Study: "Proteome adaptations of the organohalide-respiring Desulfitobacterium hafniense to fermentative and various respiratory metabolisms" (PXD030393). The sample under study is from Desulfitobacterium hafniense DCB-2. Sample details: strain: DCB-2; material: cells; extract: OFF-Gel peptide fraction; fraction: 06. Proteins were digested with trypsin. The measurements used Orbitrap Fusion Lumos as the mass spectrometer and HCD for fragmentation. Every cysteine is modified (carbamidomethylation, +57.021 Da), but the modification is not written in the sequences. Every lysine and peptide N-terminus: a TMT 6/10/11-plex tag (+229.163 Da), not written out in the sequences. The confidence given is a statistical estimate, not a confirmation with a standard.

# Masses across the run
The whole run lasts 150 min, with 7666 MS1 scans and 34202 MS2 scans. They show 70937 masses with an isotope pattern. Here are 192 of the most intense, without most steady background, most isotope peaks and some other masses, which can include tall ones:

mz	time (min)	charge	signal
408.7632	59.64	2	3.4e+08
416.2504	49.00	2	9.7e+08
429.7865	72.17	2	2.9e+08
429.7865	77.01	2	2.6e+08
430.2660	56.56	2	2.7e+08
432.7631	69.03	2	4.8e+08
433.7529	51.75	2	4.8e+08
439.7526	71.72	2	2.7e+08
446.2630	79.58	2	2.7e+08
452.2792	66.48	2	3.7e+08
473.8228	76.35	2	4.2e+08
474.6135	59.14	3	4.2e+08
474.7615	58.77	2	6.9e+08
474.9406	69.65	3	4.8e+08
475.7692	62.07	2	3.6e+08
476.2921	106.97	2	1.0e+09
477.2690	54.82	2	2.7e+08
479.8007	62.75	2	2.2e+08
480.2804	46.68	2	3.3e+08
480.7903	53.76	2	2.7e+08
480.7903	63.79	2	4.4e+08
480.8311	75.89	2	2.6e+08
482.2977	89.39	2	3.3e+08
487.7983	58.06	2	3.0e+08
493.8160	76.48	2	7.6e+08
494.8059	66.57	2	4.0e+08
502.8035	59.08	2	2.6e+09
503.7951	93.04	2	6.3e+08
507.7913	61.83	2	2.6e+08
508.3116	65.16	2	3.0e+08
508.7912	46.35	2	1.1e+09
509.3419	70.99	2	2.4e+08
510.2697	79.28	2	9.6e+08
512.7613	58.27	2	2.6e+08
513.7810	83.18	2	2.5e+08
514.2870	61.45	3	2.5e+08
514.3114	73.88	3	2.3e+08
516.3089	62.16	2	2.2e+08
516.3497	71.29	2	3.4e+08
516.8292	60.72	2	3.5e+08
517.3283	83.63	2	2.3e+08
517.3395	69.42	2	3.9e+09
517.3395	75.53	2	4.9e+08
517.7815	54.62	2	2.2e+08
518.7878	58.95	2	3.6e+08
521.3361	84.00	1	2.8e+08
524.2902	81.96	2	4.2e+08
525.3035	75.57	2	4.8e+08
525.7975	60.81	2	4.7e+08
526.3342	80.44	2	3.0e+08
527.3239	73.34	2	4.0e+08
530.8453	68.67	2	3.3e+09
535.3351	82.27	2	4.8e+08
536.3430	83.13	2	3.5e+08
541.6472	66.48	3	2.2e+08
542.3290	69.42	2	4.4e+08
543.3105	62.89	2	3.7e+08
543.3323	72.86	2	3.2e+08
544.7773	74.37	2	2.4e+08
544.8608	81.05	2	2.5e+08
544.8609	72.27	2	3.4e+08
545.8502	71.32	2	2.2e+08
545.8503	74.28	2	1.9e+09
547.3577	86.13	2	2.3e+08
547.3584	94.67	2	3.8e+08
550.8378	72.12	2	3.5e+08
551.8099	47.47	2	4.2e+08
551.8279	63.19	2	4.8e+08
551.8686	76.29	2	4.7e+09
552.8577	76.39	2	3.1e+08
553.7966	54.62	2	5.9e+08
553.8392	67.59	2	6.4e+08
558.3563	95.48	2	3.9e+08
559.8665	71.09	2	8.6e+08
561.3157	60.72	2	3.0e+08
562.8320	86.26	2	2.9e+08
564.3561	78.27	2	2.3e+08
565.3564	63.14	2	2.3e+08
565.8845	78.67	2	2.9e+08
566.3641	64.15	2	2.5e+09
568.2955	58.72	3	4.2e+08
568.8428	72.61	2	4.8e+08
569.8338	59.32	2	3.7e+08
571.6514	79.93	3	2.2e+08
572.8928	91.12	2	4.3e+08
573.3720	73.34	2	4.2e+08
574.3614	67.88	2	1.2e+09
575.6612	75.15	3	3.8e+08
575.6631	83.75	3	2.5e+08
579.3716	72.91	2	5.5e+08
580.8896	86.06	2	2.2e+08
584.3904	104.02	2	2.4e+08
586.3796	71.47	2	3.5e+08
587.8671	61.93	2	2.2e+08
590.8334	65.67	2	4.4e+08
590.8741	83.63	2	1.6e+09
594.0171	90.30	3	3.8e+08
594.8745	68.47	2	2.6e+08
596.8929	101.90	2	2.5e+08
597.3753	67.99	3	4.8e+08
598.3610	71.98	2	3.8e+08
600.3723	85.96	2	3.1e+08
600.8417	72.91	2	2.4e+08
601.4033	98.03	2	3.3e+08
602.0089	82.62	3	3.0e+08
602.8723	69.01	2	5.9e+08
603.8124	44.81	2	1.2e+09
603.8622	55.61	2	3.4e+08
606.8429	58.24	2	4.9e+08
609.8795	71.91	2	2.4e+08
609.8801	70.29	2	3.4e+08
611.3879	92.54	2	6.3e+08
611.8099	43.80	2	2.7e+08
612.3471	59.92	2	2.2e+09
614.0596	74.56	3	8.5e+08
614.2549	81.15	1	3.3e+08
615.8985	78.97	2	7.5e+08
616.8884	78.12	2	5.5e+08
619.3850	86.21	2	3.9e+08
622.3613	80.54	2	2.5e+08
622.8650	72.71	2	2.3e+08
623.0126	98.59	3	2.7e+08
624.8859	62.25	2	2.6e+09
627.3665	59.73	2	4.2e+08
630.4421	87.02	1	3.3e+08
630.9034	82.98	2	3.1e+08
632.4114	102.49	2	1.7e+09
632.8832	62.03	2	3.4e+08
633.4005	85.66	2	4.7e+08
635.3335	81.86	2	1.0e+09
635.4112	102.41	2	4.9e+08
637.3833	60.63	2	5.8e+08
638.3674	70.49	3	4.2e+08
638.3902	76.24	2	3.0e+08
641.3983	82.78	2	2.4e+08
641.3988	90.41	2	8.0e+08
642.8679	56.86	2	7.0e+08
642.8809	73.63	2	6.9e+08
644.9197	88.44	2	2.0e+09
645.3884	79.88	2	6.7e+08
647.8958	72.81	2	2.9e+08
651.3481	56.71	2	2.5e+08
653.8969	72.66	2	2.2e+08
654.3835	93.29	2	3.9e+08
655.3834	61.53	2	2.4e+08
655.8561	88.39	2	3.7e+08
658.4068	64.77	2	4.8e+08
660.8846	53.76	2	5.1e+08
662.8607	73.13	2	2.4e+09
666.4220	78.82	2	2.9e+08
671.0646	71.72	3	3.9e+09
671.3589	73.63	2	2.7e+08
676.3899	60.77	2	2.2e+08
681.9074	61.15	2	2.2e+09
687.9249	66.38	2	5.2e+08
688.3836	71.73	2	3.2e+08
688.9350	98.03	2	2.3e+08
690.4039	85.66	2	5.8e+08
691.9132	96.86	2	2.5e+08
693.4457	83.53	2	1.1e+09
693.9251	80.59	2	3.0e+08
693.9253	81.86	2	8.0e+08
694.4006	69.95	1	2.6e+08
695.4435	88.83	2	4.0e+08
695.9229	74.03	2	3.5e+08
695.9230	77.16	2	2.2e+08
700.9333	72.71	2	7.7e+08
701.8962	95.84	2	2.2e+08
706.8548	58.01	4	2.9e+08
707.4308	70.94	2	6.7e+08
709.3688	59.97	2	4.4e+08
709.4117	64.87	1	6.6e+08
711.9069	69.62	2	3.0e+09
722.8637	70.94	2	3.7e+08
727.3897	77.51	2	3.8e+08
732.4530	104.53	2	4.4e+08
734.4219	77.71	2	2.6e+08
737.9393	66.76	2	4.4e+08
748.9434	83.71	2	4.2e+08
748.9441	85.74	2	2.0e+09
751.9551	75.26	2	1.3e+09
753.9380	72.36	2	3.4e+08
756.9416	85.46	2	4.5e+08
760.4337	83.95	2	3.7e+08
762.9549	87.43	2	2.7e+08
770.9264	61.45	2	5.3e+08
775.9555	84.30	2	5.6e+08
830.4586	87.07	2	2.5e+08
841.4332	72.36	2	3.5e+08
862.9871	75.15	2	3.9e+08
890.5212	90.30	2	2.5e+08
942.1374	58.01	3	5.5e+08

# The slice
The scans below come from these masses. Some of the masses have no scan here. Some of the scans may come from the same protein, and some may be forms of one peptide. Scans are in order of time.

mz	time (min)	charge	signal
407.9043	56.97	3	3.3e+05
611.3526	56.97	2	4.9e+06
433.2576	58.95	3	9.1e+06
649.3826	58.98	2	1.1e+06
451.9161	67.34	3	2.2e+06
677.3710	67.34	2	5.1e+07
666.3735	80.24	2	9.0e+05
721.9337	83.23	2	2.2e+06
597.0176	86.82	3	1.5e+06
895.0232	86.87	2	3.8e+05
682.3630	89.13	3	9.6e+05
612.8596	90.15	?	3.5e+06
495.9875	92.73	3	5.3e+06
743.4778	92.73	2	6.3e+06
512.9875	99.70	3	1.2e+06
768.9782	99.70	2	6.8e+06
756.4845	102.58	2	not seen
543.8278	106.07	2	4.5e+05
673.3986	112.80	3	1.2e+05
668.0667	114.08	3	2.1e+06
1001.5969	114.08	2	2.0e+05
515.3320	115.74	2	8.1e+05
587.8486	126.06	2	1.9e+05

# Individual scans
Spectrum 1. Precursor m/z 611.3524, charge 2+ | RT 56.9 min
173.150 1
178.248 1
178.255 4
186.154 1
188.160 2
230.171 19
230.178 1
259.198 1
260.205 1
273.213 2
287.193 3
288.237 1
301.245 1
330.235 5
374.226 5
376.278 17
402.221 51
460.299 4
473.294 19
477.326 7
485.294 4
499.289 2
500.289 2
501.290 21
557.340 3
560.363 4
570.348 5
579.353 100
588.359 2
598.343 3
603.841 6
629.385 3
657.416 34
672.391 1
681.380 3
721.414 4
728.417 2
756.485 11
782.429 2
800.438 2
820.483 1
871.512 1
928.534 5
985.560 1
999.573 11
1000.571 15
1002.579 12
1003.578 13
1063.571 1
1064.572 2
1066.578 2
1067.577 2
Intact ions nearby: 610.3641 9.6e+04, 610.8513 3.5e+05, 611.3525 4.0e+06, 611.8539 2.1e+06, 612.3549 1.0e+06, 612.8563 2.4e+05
Peak assignments: 230.171 -> cleaved tag, 259.198 -> a1+, 287.193 -> b1+, 374.226 -> a2+, 376.278 -> y1+, 402.221 -> b2+, 460.299 -> y2-NH3+, 473.294 -> a3+, 477.326 -> y2+, 501.290 -> b3+, 560.363 -> y3-CH4SO+, 570.348 -> a4+, 579.353 -> precursor-CH4SO++, 598.343 -> b4+, 657.416 -> y4-CH4SO+, 681.380 -> b5-CH4SO+, 721.414 -> y4+, 756.485 -> y5-CH4SO+, 782.429 -> b6-CH4SO+, 820.483 -> y5+, 871.512 -> y6-CH4SO+
Best hit: GDVPM[Oxidation]TK
Confidence: 0.99
Lower-ranked matches: none in contention
Protein: Precorrin-6y C5,15-methyltransferase (Decarboxylating), CbiE subunit (Dhaf_1296, B8G234)

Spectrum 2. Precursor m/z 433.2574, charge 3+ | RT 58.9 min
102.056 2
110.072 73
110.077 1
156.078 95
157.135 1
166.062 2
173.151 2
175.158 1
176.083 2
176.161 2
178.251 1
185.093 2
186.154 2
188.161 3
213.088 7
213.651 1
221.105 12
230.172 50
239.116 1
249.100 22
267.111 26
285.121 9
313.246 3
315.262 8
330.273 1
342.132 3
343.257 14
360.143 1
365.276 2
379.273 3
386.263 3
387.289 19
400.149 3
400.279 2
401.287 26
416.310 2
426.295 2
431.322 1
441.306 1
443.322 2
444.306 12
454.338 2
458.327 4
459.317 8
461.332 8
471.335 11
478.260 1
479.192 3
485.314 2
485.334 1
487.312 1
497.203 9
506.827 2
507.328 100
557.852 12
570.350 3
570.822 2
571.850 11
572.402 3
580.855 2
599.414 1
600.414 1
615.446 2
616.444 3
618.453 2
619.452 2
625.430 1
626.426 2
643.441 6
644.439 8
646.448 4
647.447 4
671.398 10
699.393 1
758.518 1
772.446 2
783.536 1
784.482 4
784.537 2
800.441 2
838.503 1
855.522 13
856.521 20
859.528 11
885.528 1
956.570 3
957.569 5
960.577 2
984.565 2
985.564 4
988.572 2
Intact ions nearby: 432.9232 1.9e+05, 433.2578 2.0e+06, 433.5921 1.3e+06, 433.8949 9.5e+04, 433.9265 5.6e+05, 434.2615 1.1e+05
Peak assignments: 102.056 -> imm E, 110.072 -> imm H, 156.078 -> y1+, 185.093 -> int(PD-CO), 213.088 -> int(PD), 230.172 -> cleaved tag, 267.111 -> y2-H2O+, 285.121 -> y2+, 315.262 -> a1+, 342.132 -> int(PDE), 343.257 -> b1+, 400.149 -> y3+, 401.287 -> b3++, 416.310 -> a2+, 426.295 -> b2-H2O+, 431.322 -> int(TK-CO), 441.306 -> int(TK-H2O), 444.306 -> b2+, 459.317 -> int(TK), 478.260 -> y6++, 479.192 -> y4-H2O+, 497.203 -> y4+, 507.328 -> b5++, 570.350 -> int(KPD), 571.850 -> b6++, 671.398 -> int(TKPD), 699.393 -> int(KPDE), 784.537 -> b3-NH3+
Best hit: LTKPDEH
Confidence: 0.99
Lower-ranked matches: none in contention
Protein: DNA gyrase subunit A (gyrA, B8FXX1)

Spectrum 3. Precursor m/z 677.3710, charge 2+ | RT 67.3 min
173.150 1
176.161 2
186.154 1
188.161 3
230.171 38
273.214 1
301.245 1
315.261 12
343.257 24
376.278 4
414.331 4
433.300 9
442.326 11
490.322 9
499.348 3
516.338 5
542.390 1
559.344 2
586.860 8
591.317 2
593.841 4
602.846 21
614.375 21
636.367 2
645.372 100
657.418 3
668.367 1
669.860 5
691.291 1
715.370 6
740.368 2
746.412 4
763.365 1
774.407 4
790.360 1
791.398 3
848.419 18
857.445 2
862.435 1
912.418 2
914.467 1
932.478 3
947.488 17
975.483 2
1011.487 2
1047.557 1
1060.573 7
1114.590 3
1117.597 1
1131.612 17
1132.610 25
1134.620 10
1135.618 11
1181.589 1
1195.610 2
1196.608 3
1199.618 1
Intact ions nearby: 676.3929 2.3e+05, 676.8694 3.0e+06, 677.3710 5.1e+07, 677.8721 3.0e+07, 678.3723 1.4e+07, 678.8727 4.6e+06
Peak assignments: 230.171 -> cleaved tag, 315.261 -> a1+, 343.257 -> b1+, 376.278 -> y1+, 414.331 -> a2+, 433.300 -> y2+, 442.326 -> b2+, 499.348 -> b3+, 516.338 -> y3-CH4SO+, 614.375 -> b4+, 645.372 -> precursor-CH4SO++, 668.367 -> precursor-H2O++, 740.368 -> y4+, 746.412 -> a5+, 774.407 -> b5+, 791.398 -> y5-CH4SO+, 848.419 -> y6-CH4SO+, 857.445 -> b6-CH4SO+, 912.418 -> y6+, 914.467 -> b7-CH4SO+, 947.488 -> y7-CH4SO+, 1011.487 -> y7+
Best hit: LVGDCM[Oxidation]GK
Confidence: 0.99
Lower-ranked matches: none in contention
Protein: DNA gyrase subunit A (gyrA, B8FXX1)

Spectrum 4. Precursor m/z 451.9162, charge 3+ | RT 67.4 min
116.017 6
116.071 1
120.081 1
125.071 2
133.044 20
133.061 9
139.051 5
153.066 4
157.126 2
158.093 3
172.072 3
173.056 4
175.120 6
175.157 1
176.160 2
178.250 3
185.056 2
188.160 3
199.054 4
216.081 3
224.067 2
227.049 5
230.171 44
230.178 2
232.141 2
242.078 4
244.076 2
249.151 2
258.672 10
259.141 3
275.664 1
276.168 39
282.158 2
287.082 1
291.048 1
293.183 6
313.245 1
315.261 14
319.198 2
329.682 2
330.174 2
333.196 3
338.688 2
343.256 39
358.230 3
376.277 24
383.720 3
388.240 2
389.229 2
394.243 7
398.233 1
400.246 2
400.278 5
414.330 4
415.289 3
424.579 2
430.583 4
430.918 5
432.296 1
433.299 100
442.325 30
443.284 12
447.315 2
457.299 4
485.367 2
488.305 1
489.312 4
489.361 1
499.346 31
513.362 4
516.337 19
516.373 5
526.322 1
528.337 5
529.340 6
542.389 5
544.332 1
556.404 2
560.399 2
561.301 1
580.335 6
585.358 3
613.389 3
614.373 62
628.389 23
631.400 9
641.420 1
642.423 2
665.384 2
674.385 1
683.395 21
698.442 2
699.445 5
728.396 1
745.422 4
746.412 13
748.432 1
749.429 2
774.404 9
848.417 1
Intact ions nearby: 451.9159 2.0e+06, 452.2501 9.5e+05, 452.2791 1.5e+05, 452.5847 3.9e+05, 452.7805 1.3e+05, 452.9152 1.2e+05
The same neutral mass as scan 3, in a different charge state and at about the same time. Shared peaks include scan 3's b1+, b2+, b3+, b4+, b5+, y1+ and y2+.
Peak assignments: 133.044 -> imm C(cam), 173.056 -> int(GD), 230.171 -> cleaved tag, 282.158 -> y3-NH3++, 315.261 -> a1+, 343.256 -> b1+, 376.277 -> y1+, 414.330 -> a2+, 415.289 -> y2-H2O+, 430.583 -> precursor-CH4SO+++, 430.918 -> precursor-CH4SO+++ isotope, 433.299 -> y2+, 442.325 -> b2+, 499.346 -> b3+, 516.337 -> y3-CH4SO+, 580.335 -> y3+, 614.373 -> b4+, 746.412 -> a5+, 774.404 -> b5+, 848.417 -> y6-CH4SO+
Best hit: LVGDCM[Oxidation]GK
Confidence: 0.99
Lower-ranked matches: none in contention
Protein: DNA gyrase subunit A (gyrA, B8FXX1)

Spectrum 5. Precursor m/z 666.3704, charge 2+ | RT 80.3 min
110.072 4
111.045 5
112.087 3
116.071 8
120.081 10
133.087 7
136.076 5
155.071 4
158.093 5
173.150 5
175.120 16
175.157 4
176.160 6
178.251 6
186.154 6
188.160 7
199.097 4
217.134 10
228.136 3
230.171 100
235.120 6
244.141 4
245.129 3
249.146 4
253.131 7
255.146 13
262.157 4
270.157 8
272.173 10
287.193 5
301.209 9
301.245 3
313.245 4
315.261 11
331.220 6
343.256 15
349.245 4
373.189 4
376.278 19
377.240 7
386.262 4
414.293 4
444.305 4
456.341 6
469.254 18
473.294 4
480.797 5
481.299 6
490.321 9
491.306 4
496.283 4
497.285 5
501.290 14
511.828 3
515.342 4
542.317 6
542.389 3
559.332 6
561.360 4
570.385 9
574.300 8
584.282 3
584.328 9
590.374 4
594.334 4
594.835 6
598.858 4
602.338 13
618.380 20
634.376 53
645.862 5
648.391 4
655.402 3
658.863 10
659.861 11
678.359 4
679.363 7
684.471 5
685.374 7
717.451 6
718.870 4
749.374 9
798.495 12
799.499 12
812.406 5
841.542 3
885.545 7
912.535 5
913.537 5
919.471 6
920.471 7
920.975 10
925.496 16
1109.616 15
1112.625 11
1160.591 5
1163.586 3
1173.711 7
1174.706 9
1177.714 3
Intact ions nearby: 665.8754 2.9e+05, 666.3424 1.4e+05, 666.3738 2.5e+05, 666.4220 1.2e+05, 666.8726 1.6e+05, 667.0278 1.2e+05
Peak assignments: none
Best hit: unidentified

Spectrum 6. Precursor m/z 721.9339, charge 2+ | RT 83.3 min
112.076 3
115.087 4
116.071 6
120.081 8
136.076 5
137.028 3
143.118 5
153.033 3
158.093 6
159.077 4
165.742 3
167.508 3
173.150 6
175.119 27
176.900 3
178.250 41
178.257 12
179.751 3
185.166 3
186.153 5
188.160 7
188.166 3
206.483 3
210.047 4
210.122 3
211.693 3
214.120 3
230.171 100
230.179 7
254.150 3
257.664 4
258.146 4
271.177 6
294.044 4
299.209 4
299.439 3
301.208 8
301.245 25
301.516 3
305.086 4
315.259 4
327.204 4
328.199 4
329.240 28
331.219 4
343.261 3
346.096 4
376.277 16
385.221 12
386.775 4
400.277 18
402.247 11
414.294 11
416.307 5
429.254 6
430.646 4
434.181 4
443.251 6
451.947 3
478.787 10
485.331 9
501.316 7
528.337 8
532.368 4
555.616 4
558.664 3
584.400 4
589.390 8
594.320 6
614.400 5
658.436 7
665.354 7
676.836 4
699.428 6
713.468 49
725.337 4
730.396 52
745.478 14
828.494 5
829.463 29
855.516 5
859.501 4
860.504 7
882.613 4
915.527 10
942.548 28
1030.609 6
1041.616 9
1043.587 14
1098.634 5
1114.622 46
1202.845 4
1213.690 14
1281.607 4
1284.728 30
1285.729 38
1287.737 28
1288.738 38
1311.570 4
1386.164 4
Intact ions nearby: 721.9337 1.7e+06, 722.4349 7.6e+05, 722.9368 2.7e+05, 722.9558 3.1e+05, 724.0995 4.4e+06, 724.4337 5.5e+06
Peak assignments: 158.093 -> y1-NH3+, 175.119 -> y1+, 214.120 -> int(VGG), 230.171 -> cleaved tag, 271.177 -> y2-NH3+, 301.245 -> a1+, 327.204 -> int(LVGG), 328.199 -> y3-NH3+, 329.240 -> b1+, 385.221 -> y4-NH3+, 400.277 -> b2+, 402.247 -> y4+, 501.316 -> y5+, 528.337 -> b3+, 614.400 -> y6+, 713.468 -> y7+, 730.396 -> b5+, 828.494 -> y8+, 829.463 -> b6+, 915.527 -> y9+, 942.548 -> b7+, 1041.616 -> b8+, 1043.587 -> y10+, 1098.634 -> b9+, 1114.622 -> y11+
Best hit: VAQSDVLVGGIR
Confidence: 0.99
Lower-ranked matches: none in contention
Protein: Precorrin-6y C5,15-methyltransferase (Decarboxylating), CbiE subunit (Dhaf_1296, B8G234)

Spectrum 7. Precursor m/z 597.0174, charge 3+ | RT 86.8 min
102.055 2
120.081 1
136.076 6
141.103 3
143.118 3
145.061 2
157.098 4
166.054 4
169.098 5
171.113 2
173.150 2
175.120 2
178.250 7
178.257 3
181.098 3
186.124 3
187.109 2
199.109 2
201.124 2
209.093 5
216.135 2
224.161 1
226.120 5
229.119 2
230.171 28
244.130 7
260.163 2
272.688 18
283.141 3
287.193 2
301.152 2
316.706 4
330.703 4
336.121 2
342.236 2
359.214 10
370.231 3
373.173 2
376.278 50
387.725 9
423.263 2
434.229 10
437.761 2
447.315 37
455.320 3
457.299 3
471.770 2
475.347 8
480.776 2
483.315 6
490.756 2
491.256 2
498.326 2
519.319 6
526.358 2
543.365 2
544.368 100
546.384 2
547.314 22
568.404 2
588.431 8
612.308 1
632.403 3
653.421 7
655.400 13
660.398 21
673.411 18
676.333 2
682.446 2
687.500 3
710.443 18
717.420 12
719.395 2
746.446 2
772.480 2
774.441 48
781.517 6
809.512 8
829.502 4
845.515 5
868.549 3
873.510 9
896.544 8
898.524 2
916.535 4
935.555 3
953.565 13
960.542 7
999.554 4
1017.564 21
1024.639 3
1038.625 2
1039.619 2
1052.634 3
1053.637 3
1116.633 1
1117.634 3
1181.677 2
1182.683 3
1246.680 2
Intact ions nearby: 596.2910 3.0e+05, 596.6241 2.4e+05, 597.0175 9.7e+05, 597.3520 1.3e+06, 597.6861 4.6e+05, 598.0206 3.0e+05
Peak assignments: 102.055 -> imm E, 141.103 -> int(PA-CO), 143.118 -> int(LG-CO), 145.061 -> int(SG), 157.098 -> int(GV), 169.098 -> int(PA), 171.113 -> int(LG), 187.109 -> int(VS), 201.124 -> int(VE-CO), 224.161 -> y2++, 226.120 -> int(GVS-H2O), 229.119 -> int(VE), 230.171 -> cleaved tag, 244.130 -> int(GVS), 272.688 -> y3++, 287.193 -> b1+, 301.152 -> int(GGVS), 370.231 -> b2-CH4SO+, 373.173 -> int(SGVE), 376.278 -> y1+, 434.229 -> b2+, 447.315 -> y2+, 483.315 -> b3-CH4SO+, 519.319 -> a3+, 526.358 -> y3-H2O+, 544.368 -> y3+, 547.314 -> b3+, 632.403 -> a4+, 653.421 -> b5-CH4SO+, 655.400 -> y4-H2O+, 660.398 -> b4+, 673.411 -> y4+, 710.443 -> b6-CH4SO+, 717.420 -> b5+, 746.446 -> a6+, 772.480 -> y5+, 774.441 -> b6+, 809.512 -> b7-CH4SO+, 829.502 -> y6+, 845.515 -> a7+, 873.510 -> b7+, 896.544 -> b8-CH4SO+, 898.524 -> y7-H2O+, 916.535 -> y7+, 953.565 -> b9-CH4SO+, 960.542 -> b8+, 999.554 -> b9-H2O+, 1017.564 -> b9+, 1052.634 -> b10-CH4SO+, 1053.637 -> b10-CH4SO+ isotope, 1116.633 -> b10+, 1181.677 -> b11-CH4SO+
Best hit: GM[Oxidation]LLGGVSGVEPAK
Confidence: 0.99
Lower-ranked matches: none in contention
Protein: Alanine dehydrogenase (Dhaf_2068, B8FRW7)

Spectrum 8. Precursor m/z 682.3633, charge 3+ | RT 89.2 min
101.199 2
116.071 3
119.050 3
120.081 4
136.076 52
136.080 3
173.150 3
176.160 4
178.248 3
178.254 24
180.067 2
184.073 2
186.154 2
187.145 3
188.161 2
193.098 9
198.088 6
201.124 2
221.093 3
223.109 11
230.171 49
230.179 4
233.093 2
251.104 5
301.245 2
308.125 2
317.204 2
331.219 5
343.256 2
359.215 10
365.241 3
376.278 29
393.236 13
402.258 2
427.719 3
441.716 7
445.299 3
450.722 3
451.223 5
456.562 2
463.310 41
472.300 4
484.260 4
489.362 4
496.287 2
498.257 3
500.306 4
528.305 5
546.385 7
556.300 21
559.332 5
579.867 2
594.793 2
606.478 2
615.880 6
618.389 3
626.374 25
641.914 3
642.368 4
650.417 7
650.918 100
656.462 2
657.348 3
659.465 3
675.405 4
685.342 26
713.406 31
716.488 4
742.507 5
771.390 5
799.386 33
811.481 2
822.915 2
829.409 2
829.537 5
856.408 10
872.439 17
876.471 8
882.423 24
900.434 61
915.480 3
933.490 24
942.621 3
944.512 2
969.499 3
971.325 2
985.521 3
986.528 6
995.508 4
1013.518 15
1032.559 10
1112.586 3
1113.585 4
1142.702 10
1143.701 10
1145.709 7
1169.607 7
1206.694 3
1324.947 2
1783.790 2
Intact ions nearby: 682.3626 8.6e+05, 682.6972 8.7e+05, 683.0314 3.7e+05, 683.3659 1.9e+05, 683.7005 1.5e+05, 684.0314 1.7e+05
Peak assignments: 136.076 -> imm Y, 193.098 -> int(GY-CO), 221.093 -> int(GY), 223.109 -> int(YS-CO), 230.171 -> cleaved tag, 233.093 -> int(YS-H2O), 251.104 -> int(YS), 308.125 -> int(GYS), 365.241 -> a1+, 376.278 -> y1+, 393.236 -> b1+, 445.299 -> y2-H2O+, 463.310 -> y2+, 528.305 -> a2+, 556.300 -> b2+, 626.374 -> y3+, 657.348 -> a3+, 685.342 -> b3+, 713.406 -> y4+, 771.390 -> a4+, 799.386 -> b4+, 872.439 -> a5+, 876.471 -> y5+, 882.423 -> b5-H2O+, 900.434 -> b5+, 915.480 -> y6-H2O+, 933.490 -> y6+, 985.521 -> a6+, 995.508 -> b6-H2O+, 1013.518 -> b6+, 1032.559 -> y7+, 1112.586 -> b7+, 1113.585 -> b7+ isotope, 1169.607 -> b8+
Best hit: YYENTIVGYSYSK
Confidence: 0.99
Lower-ranked matches: none in contention
Protein: Aminotransferase (Dhaf_2311, B8FTA8)

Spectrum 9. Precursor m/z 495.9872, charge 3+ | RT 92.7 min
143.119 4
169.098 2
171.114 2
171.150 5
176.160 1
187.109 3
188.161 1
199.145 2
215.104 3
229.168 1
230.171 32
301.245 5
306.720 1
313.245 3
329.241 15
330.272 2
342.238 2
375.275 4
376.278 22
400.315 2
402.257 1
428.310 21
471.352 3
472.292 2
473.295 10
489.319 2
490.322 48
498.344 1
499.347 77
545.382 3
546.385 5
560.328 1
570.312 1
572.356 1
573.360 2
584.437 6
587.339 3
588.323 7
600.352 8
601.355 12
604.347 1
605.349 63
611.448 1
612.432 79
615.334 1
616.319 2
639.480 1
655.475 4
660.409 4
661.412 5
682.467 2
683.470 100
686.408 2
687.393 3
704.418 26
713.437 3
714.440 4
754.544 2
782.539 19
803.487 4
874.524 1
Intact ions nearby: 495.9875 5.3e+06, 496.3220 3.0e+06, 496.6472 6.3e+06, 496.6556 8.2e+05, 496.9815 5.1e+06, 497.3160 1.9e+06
Peak assignments: 143.119 -> int(VA-CO), 171.114 -> int(VA), 171.150 -> int(VV-CO), 187.109 -> int(VD-CO), 199.145 -> int(VV), 215.104 -> int(VD), 230.171 -> cleaved tag, 301.245 -> a1+, 329.241 -> b1+, 376.278 -> y1+, 400.315 -> a2+, 428.310 -> b2+, 471.352 -> a3+, 473.295 -> y2-NH3+, 490.322 -> y2+, 499.347 -> b3+, 584.437 -> a4+, 587.339 -> y3-H2O+, 588.323 -> y3-NH3+, 605.349 -> y3+, 612.432 -> b4+, 655.475 -> a5+, 683.470 -> b5+, 686.408 -> y4-H2O+, 687.393 -> y4-NH3+, 704.418 -> y4+, 754.544 -> a6+, 782.539 -> b6+, 803.487 -> y5+, 874.524 -> y6+
Best hit: VVAIAVVDNK
Confidence: 0.99
Lower-ranked matches: none in contention
Protein: DNA gyrase subunit A (gyrA, B8FXX1)
Looks chimeric with: ATAQLLDGIK [z=3] - 402.257 -> b2+, 546.385 -> y3+, 601.355 -> b4+, 661.412 -> y4+, 714.440 -> b5+

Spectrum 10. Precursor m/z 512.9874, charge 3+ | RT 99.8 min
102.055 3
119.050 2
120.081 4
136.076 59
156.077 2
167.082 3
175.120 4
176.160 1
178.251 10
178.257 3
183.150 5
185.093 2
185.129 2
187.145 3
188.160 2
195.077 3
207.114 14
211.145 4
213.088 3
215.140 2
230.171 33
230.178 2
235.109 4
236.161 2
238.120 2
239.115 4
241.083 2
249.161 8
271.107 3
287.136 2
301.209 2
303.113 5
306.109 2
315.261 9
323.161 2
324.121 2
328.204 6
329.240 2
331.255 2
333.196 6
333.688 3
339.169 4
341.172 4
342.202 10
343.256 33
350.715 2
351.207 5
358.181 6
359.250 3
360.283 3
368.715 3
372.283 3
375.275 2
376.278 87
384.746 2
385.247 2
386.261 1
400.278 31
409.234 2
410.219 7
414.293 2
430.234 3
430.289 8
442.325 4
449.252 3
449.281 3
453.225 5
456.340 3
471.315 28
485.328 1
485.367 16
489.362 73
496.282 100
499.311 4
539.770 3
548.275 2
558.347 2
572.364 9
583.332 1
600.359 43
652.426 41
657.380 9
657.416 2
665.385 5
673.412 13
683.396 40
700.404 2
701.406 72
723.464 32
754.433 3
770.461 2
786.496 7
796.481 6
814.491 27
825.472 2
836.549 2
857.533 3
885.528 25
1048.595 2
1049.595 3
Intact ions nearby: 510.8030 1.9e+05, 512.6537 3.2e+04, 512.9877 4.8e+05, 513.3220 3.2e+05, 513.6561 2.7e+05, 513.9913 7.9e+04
Peak assignments: 102.055 -> imm E, 136.076 -> imm Y, 185.129 -> int(IA), 187.145 -> int(TI-CO), 207.114 -> int(AY-CO), 215.140 -> int(TI), 230.171 -> cleaved tag, 235.109 -> int(AY), 315.261 -> a1+, 343.256 -> b1+, 359.250 -> y1-NH3+, 376.278 -> y1+, 471.315 -> b2+, 489.362 -> y2+, 572.364 -> a3+, 583.332 -> b3-NH3+, 600.359 -> b3+, 652.426 -> y3+, 673.412 -> a4+, 683.396 -> b4-H2O+, 701.406 -> b4+, 723.464 -> y4+, 786.496 -> a5+, 796.481 -> b5-H2O+, 814.491 -> b5+, 836.549 -> y5+, 857.533 -> a6+, 885.528 -> b6+, 1048.595 -> b7+
Best hit: IQETIAYLK
Confidence: 0.99
Lower-ranked matches: none in contention
Protein: DNA gyrase subunit A (gyrA, B8FXX1)

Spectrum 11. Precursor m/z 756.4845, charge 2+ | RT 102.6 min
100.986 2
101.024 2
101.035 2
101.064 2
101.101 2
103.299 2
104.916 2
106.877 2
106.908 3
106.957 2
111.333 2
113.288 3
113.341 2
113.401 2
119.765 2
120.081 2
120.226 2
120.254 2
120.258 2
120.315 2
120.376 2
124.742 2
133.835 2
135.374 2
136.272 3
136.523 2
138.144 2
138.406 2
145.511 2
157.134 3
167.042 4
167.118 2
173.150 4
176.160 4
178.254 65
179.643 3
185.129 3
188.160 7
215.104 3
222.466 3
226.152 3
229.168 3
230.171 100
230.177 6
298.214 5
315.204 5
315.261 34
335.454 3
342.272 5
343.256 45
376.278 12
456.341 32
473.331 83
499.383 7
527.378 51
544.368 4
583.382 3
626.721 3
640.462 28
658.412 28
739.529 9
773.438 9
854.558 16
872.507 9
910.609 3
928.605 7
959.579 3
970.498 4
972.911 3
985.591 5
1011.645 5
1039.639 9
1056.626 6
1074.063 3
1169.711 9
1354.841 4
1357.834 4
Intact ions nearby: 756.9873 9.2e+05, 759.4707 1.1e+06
Peak assignments: 157.134 -> int(LA-CO), 185.129 -> int(LA), 215.104 -> int(VD), 230.171 -> cleaved tag, 298.214 -> int(LAL), 315.261 -> a1+, 343.256 -> b1+, 376.278 -> y1+, 456.341 -> b2+, 473.331 -> y2+, 499.383 -> a3+, 527.378 -> b3+, 583.382 -> y3-H2O+, 640.462 -> b4+, 658.412 -> y4+, 739.529 -> b5+, 773.438 -> y5+, 854.558 -> b6+, 872.507 -> y6+, 985.591 -> y7+, 1011.645 -> a8+, 1039.639 -> b8+, 1056.626 -> y8+, 1169.711 -> y9+
Best hit: ILALVDGQPK
Confidence: 0.99
Lower-ranked matches: none in contention
Protein: DNA gyrase subunit A (gyrA, B8FXX1)

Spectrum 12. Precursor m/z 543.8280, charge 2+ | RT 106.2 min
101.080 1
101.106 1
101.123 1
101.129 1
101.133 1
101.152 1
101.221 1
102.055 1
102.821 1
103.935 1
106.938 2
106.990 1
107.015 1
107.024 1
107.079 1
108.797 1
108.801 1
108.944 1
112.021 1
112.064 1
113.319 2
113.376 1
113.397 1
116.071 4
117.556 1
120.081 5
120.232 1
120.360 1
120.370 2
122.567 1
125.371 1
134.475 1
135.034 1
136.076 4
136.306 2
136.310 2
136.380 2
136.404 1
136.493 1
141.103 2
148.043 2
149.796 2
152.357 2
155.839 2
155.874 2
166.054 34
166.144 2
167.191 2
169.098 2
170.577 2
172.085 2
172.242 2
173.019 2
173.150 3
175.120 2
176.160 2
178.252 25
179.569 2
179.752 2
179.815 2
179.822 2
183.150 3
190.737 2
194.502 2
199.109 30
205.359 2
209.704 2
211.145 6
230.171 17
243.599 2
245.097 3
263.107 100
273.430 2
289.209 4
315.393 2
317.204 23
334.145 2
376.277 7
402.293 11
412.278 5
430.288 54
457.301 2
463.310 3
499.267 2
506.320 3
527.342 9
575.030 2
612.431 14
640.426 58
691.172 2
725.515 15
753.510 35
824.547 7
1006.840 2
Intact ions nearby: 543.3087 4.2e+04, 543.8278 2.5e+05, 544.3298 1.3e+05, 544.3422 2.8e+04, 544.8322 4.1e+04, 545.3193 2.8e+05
Peak assignments: 102.055 -> y1-CH4SO+, 141.103 -> int(AP-CO), 148.043 -> y1-H2O+, 166.054 -> y1+, 169.098 -> int(AP), 183.150 -> int(LP-CO), 199.109 -> y2-CH4SO+, 211.145 -> int(LP), 230.171 -> cleaved tag, 245.097 -> y2-H2O+, 263.107 -> y2+, 289.209 -> a1+, 317.204 -> b1+, 334.145 -> y3+, 402.293 -> a2+, 412.278 -> b2-H2O+, 430.288 -> b2+, 527.342 -> b3+, 612.431 -> a4+, 640.426 -> b4+, 725.515 -> a5+, 753.510 -> b5+, 824.547 -> b6+
Best hit: SLPLLAPM[Oxidation]
Confidence: 0.99
Lower-ranked matches: none in contention
Protein: Alanine dehydrogenase (Dhaf_2068, B8FRW7)

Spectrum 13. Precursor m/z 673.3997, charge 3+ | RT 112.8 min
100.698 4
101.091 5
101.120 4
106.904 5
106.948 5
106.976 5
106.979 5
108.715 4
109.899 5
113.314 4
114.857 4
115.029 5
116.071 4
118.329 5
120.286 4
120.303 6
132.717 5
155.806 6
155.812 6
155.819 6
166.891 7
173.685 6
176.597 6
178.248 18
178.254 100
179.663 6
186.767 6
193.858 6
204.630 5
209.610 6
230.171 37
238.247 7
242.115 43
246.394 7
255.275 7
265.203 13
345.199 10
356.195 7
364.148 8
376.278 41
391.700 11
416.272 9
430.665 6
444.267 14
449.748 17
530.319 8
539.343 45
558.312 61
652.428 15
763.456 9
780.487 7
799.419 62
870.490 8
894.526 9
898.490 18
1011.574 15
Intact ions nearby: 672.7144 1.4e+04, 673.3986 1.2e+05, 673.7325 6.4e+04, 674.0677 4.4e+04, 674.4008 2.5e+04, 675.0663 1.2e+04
Peak assignments: 230.171 -> cleaved tag, 242.115 -> int(P[Oxidation]Q), 345.199 -> b1+, 356.195 -> int(LNQ), 376.278 -> y1+, 416.272 -> a2+, 444.267 -> b2+, 530.319 -> a3+, 539.343 -> y2+, 558.312 -> b3+, 652.428 -> y3+, 763.456 -> y4-NH3+, 780.487 -> y4+, 799.419 -> b5+, 870.490 -> a6+, 894.526 -> y5+, 898.490 -> b6+, 1011.574 -> b7+
Best hit: DVNP[Oxidation]QVLLNQLYK
Confidence: 0.75
Lower-ranked matches: none in contention
Protein: DNA gyrase subunit A (gyrA, B8FXX1), if the peptide is right

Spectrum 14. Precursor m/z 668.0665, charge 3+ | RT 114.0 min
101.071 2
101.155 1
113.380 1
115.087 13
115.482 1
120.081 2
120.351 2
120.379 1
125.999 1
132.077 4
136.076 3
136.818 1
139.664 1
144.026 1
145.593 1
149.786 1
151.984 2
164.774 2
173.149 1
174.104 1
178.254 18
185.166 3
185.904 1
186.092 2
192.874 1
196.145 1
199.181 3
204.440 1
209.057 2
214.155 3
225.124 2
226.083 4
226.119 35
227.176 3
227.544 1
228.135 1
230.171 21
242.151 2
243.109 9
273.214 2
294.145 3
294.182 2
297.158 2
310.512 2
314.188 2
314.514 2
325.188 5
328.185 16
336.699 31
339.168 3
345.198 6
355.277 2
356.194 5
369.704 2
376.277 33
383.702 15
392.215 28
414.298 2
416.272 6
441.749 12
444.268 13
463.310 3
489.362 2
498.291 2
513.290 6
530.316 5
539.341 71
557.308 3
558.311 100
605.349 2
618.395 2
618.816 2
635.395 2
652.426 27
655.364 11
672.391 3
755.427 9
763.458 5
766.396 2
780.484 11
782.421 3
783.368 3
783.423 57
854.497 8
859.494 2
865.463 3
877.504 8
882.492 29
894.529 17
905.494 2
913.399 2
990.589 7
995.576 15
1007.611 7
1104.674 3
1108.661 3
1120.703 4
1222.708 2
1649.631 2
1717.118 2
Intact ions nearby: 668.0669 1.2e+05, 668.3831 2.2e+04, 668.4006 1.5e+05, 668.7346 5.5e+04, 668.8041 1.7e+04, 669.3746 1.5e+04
Peak assignments: 101.071 -> imm Q, 136.076 -> imm Y, 199.181 -> int(LL-CO), 214.155 -> int(QL-CO), 226.119 -> int(PQ), 227.176 -> int(LL), 228.135 -> int(QV), 230.171 -> cleaved tag, 242.151 -> int(QL), 243.109 -> int(NQ), 325.188 -> int(PQV), 345.198 -> b1+, 356.194 -> int(LNQ), 376.277 -> y1+, 416.272 -> a2+, 444.268 -> b2+, 530.316 -> a3+, 539.341 -> y2+, 558.311 -> b3+, 635.395 -> y3-NH3+, 652.426 -> y3+, 655.364 -> b4+, 755.427 -> a5+, 763.458 -> y4-NH3+, 766.396 -> b5-NH3+, 780.484 -> y4+, 783.423 -> b5+, 854.497 -> a6+, 865.463 -> b6-NH3+, 877.504 -> y5-NH3+, 882.492 -> b6+, 894.529 -> y5+, 990.589 -> y6-NH3+, 995.576 -> b7+, 1007.611 -> y6+, 1108.661 -> b8+, 1120.703 -> y7+, 1222.708 -> b9+
Best hit: DVNPQVLLNQLYK
Confidence: 0.99
Lower-ranked matches: none in contention
Protein: DNA gyrase subunit A (gyrA, B8FXX1)

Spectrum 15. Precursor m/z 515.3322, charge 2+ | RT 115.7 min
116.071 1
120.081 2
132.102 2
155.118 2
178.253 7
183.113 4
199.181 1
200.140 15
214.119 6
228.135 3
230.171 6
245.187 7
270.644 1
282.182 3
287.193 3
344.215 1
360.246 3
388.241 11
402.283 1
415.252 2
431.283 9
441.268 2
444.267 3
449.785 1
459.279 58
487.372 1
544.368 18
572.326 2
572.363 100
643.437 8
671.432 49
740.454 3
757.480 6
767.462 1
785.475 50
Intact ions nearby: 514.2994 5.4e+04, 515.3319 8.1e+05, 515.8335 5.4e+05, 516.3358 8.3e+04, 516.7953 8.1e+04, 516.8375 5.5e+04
Peak assignments: 132.102 -> y1+, 200.140 -> int(NL-CO), 214.119 -> int(VN), 228.135 -> int(NL), 230.171 -> cleaved tag, 245.187 -> y2+, 287.193 -> b1+, 360.246 -> a2+, 388.241 -> b2+, 431.283 -> a3+, 441.268 -> b3-H2O+, 459.279 -> b3+, 544.368 -> a4+, 572.363 -> b4+, 643.437 -> a5+, 671.432 -> b5+, 757.480 -> a6+, 767.462 -> b6-H2O+, 785.475 -> b6+
Best hit: GTALVNLL
Confidence: 0.99
Lower-ranked matches: none in contention
Protein: DNA gyrase subunit A (gyrA, B8FXX1)

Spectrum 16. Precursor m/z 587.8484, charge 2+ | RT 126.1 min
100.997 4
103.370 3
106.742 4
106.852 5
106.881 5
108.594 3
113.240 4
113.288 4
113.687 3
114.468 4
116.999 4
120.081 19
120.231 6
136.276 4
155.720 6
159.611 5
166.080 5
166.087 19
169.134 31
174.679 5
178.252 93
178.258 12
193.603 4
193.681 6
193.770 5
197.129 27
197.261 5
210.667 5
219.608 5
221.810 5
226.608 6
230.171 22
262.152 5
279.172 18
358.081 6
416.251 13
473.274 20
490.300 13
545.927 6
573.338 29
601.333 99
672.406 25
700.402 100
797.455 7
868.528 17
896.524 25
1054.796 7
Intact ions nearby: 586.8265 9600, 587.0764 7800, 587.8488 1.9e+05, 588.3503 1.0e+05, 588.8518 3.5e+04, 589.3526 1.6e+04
Peak assignments: 120.081 -> imm F, 166.087 -> y1+, 169.134 -> int(VP-CO), 197.129 -> int(VP), 230.171 -> cleaved tag, 279.172 -> y2+, 416.251 -> b1+, 473.274 -> b2+, 573.338 -> a3+, 601.333 -> b3+, 672.406 -> a4+, 700.402 -> b4+, 797.455 -> b5+, 868.528 -> a6+, 896.524 -> b6+
Best hit: WGQVPVLF
Confidence: 0.99
Lower-ranked matches: none in contention
Protein: 2-succinylbenzoate--CoA ligase (menE, B8FTZ1)

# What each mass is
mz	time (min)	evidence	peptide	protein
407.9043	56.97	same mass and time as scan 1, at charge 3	GDVPM[Oxidation]TK	Precorrin-6y C5,15-methyltransferase (Decarboxylating), CbiE subunit (B8G234)
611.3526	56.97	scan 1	GDVPM[Oxidation]TK	Precorrin-6y C5,15-methyltransferase (Decarboxylating), CbiE subunit (B8G234)
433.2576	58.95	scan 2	LTKPDEH	gyrA
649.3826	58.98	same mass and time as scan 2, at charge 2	LTKPDEH	gyrA
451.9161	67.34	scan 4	LVGDCM[Oxidation]GK	gyrA
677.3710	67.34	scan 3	LVGDCM[Oxidation]GK	gyrA
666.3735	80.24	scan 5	not assigned	-
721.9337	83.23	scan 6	VAQSDVLVGGIR	Precorrin-6y C5,15-methyltransferase (Decarboxylating), CbiE subunit (B8G234)
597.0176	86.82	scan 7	GM[Oxidation]LLGGVSGVEPAK	Alanine dehydrogenase (B8FRW7)
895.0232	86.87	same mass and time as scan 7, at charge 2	GM[Oxidation]LLGGVSGVEPAK	Alanine dehydrogenase (B8FRW7)
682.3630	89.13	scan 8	YYENTIVGYSYSK	Aminotransferase (B8FTA8)
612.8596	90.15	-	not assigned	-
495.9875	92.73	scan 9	VVAIAVVDNK	gyrA
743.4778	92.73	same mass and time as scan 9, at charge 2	VVAIAVVDNK	gyrA
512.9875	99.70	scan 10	IQETIAYLK	gyrA
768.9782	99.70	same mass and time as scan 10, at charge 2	IQETIAYLK	gyrA
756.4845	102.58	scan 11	ILALVDGQPK	gyrA
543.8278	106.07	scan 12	SLPLLAPM[Oxidation]	Alanine dehydrogenase (B8FRW7)
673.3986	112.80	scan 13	DVNP[Oxidation]QVLLNQLYK (uncertain)	gyrA, if the peptide is right
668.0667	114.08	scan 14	DVNPQVLLNQLYK	gyrA
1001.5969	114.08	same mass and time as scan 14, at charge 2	DVNPQVLLNQLYK	gyrA
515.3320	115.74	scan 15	GTALVNLL	gyrA
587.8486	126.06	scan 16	WGQVPVLF	menE

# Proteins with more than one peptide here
- Scans 1 and 6: 2 peptides of Precorrin-6y C5,15-methyltransferase (Decarboxylating), CbiE subunit (Dhaf_1296, B8G234). These scans cover residues 71-82 and 279-285 of its 455 residues.
- Scans 2, 3, 4, 9, 10, 11, 14 and 15: 7 peptides of DNA gyrase subunit A (gyrA, B8FXX1). These scans cover residues 71-78, 312-324, 336-345, 449-457, 584-591, 656-662 and 802-811 of its 828 residues. Scan 13 may belong here too.
- Scans 7 and 12: 2 peptides of Alanine dehydrogenase (Dhaf_2068, B8FRW7). These scans cover residues 126-133 and 157-170 of its 371 residues.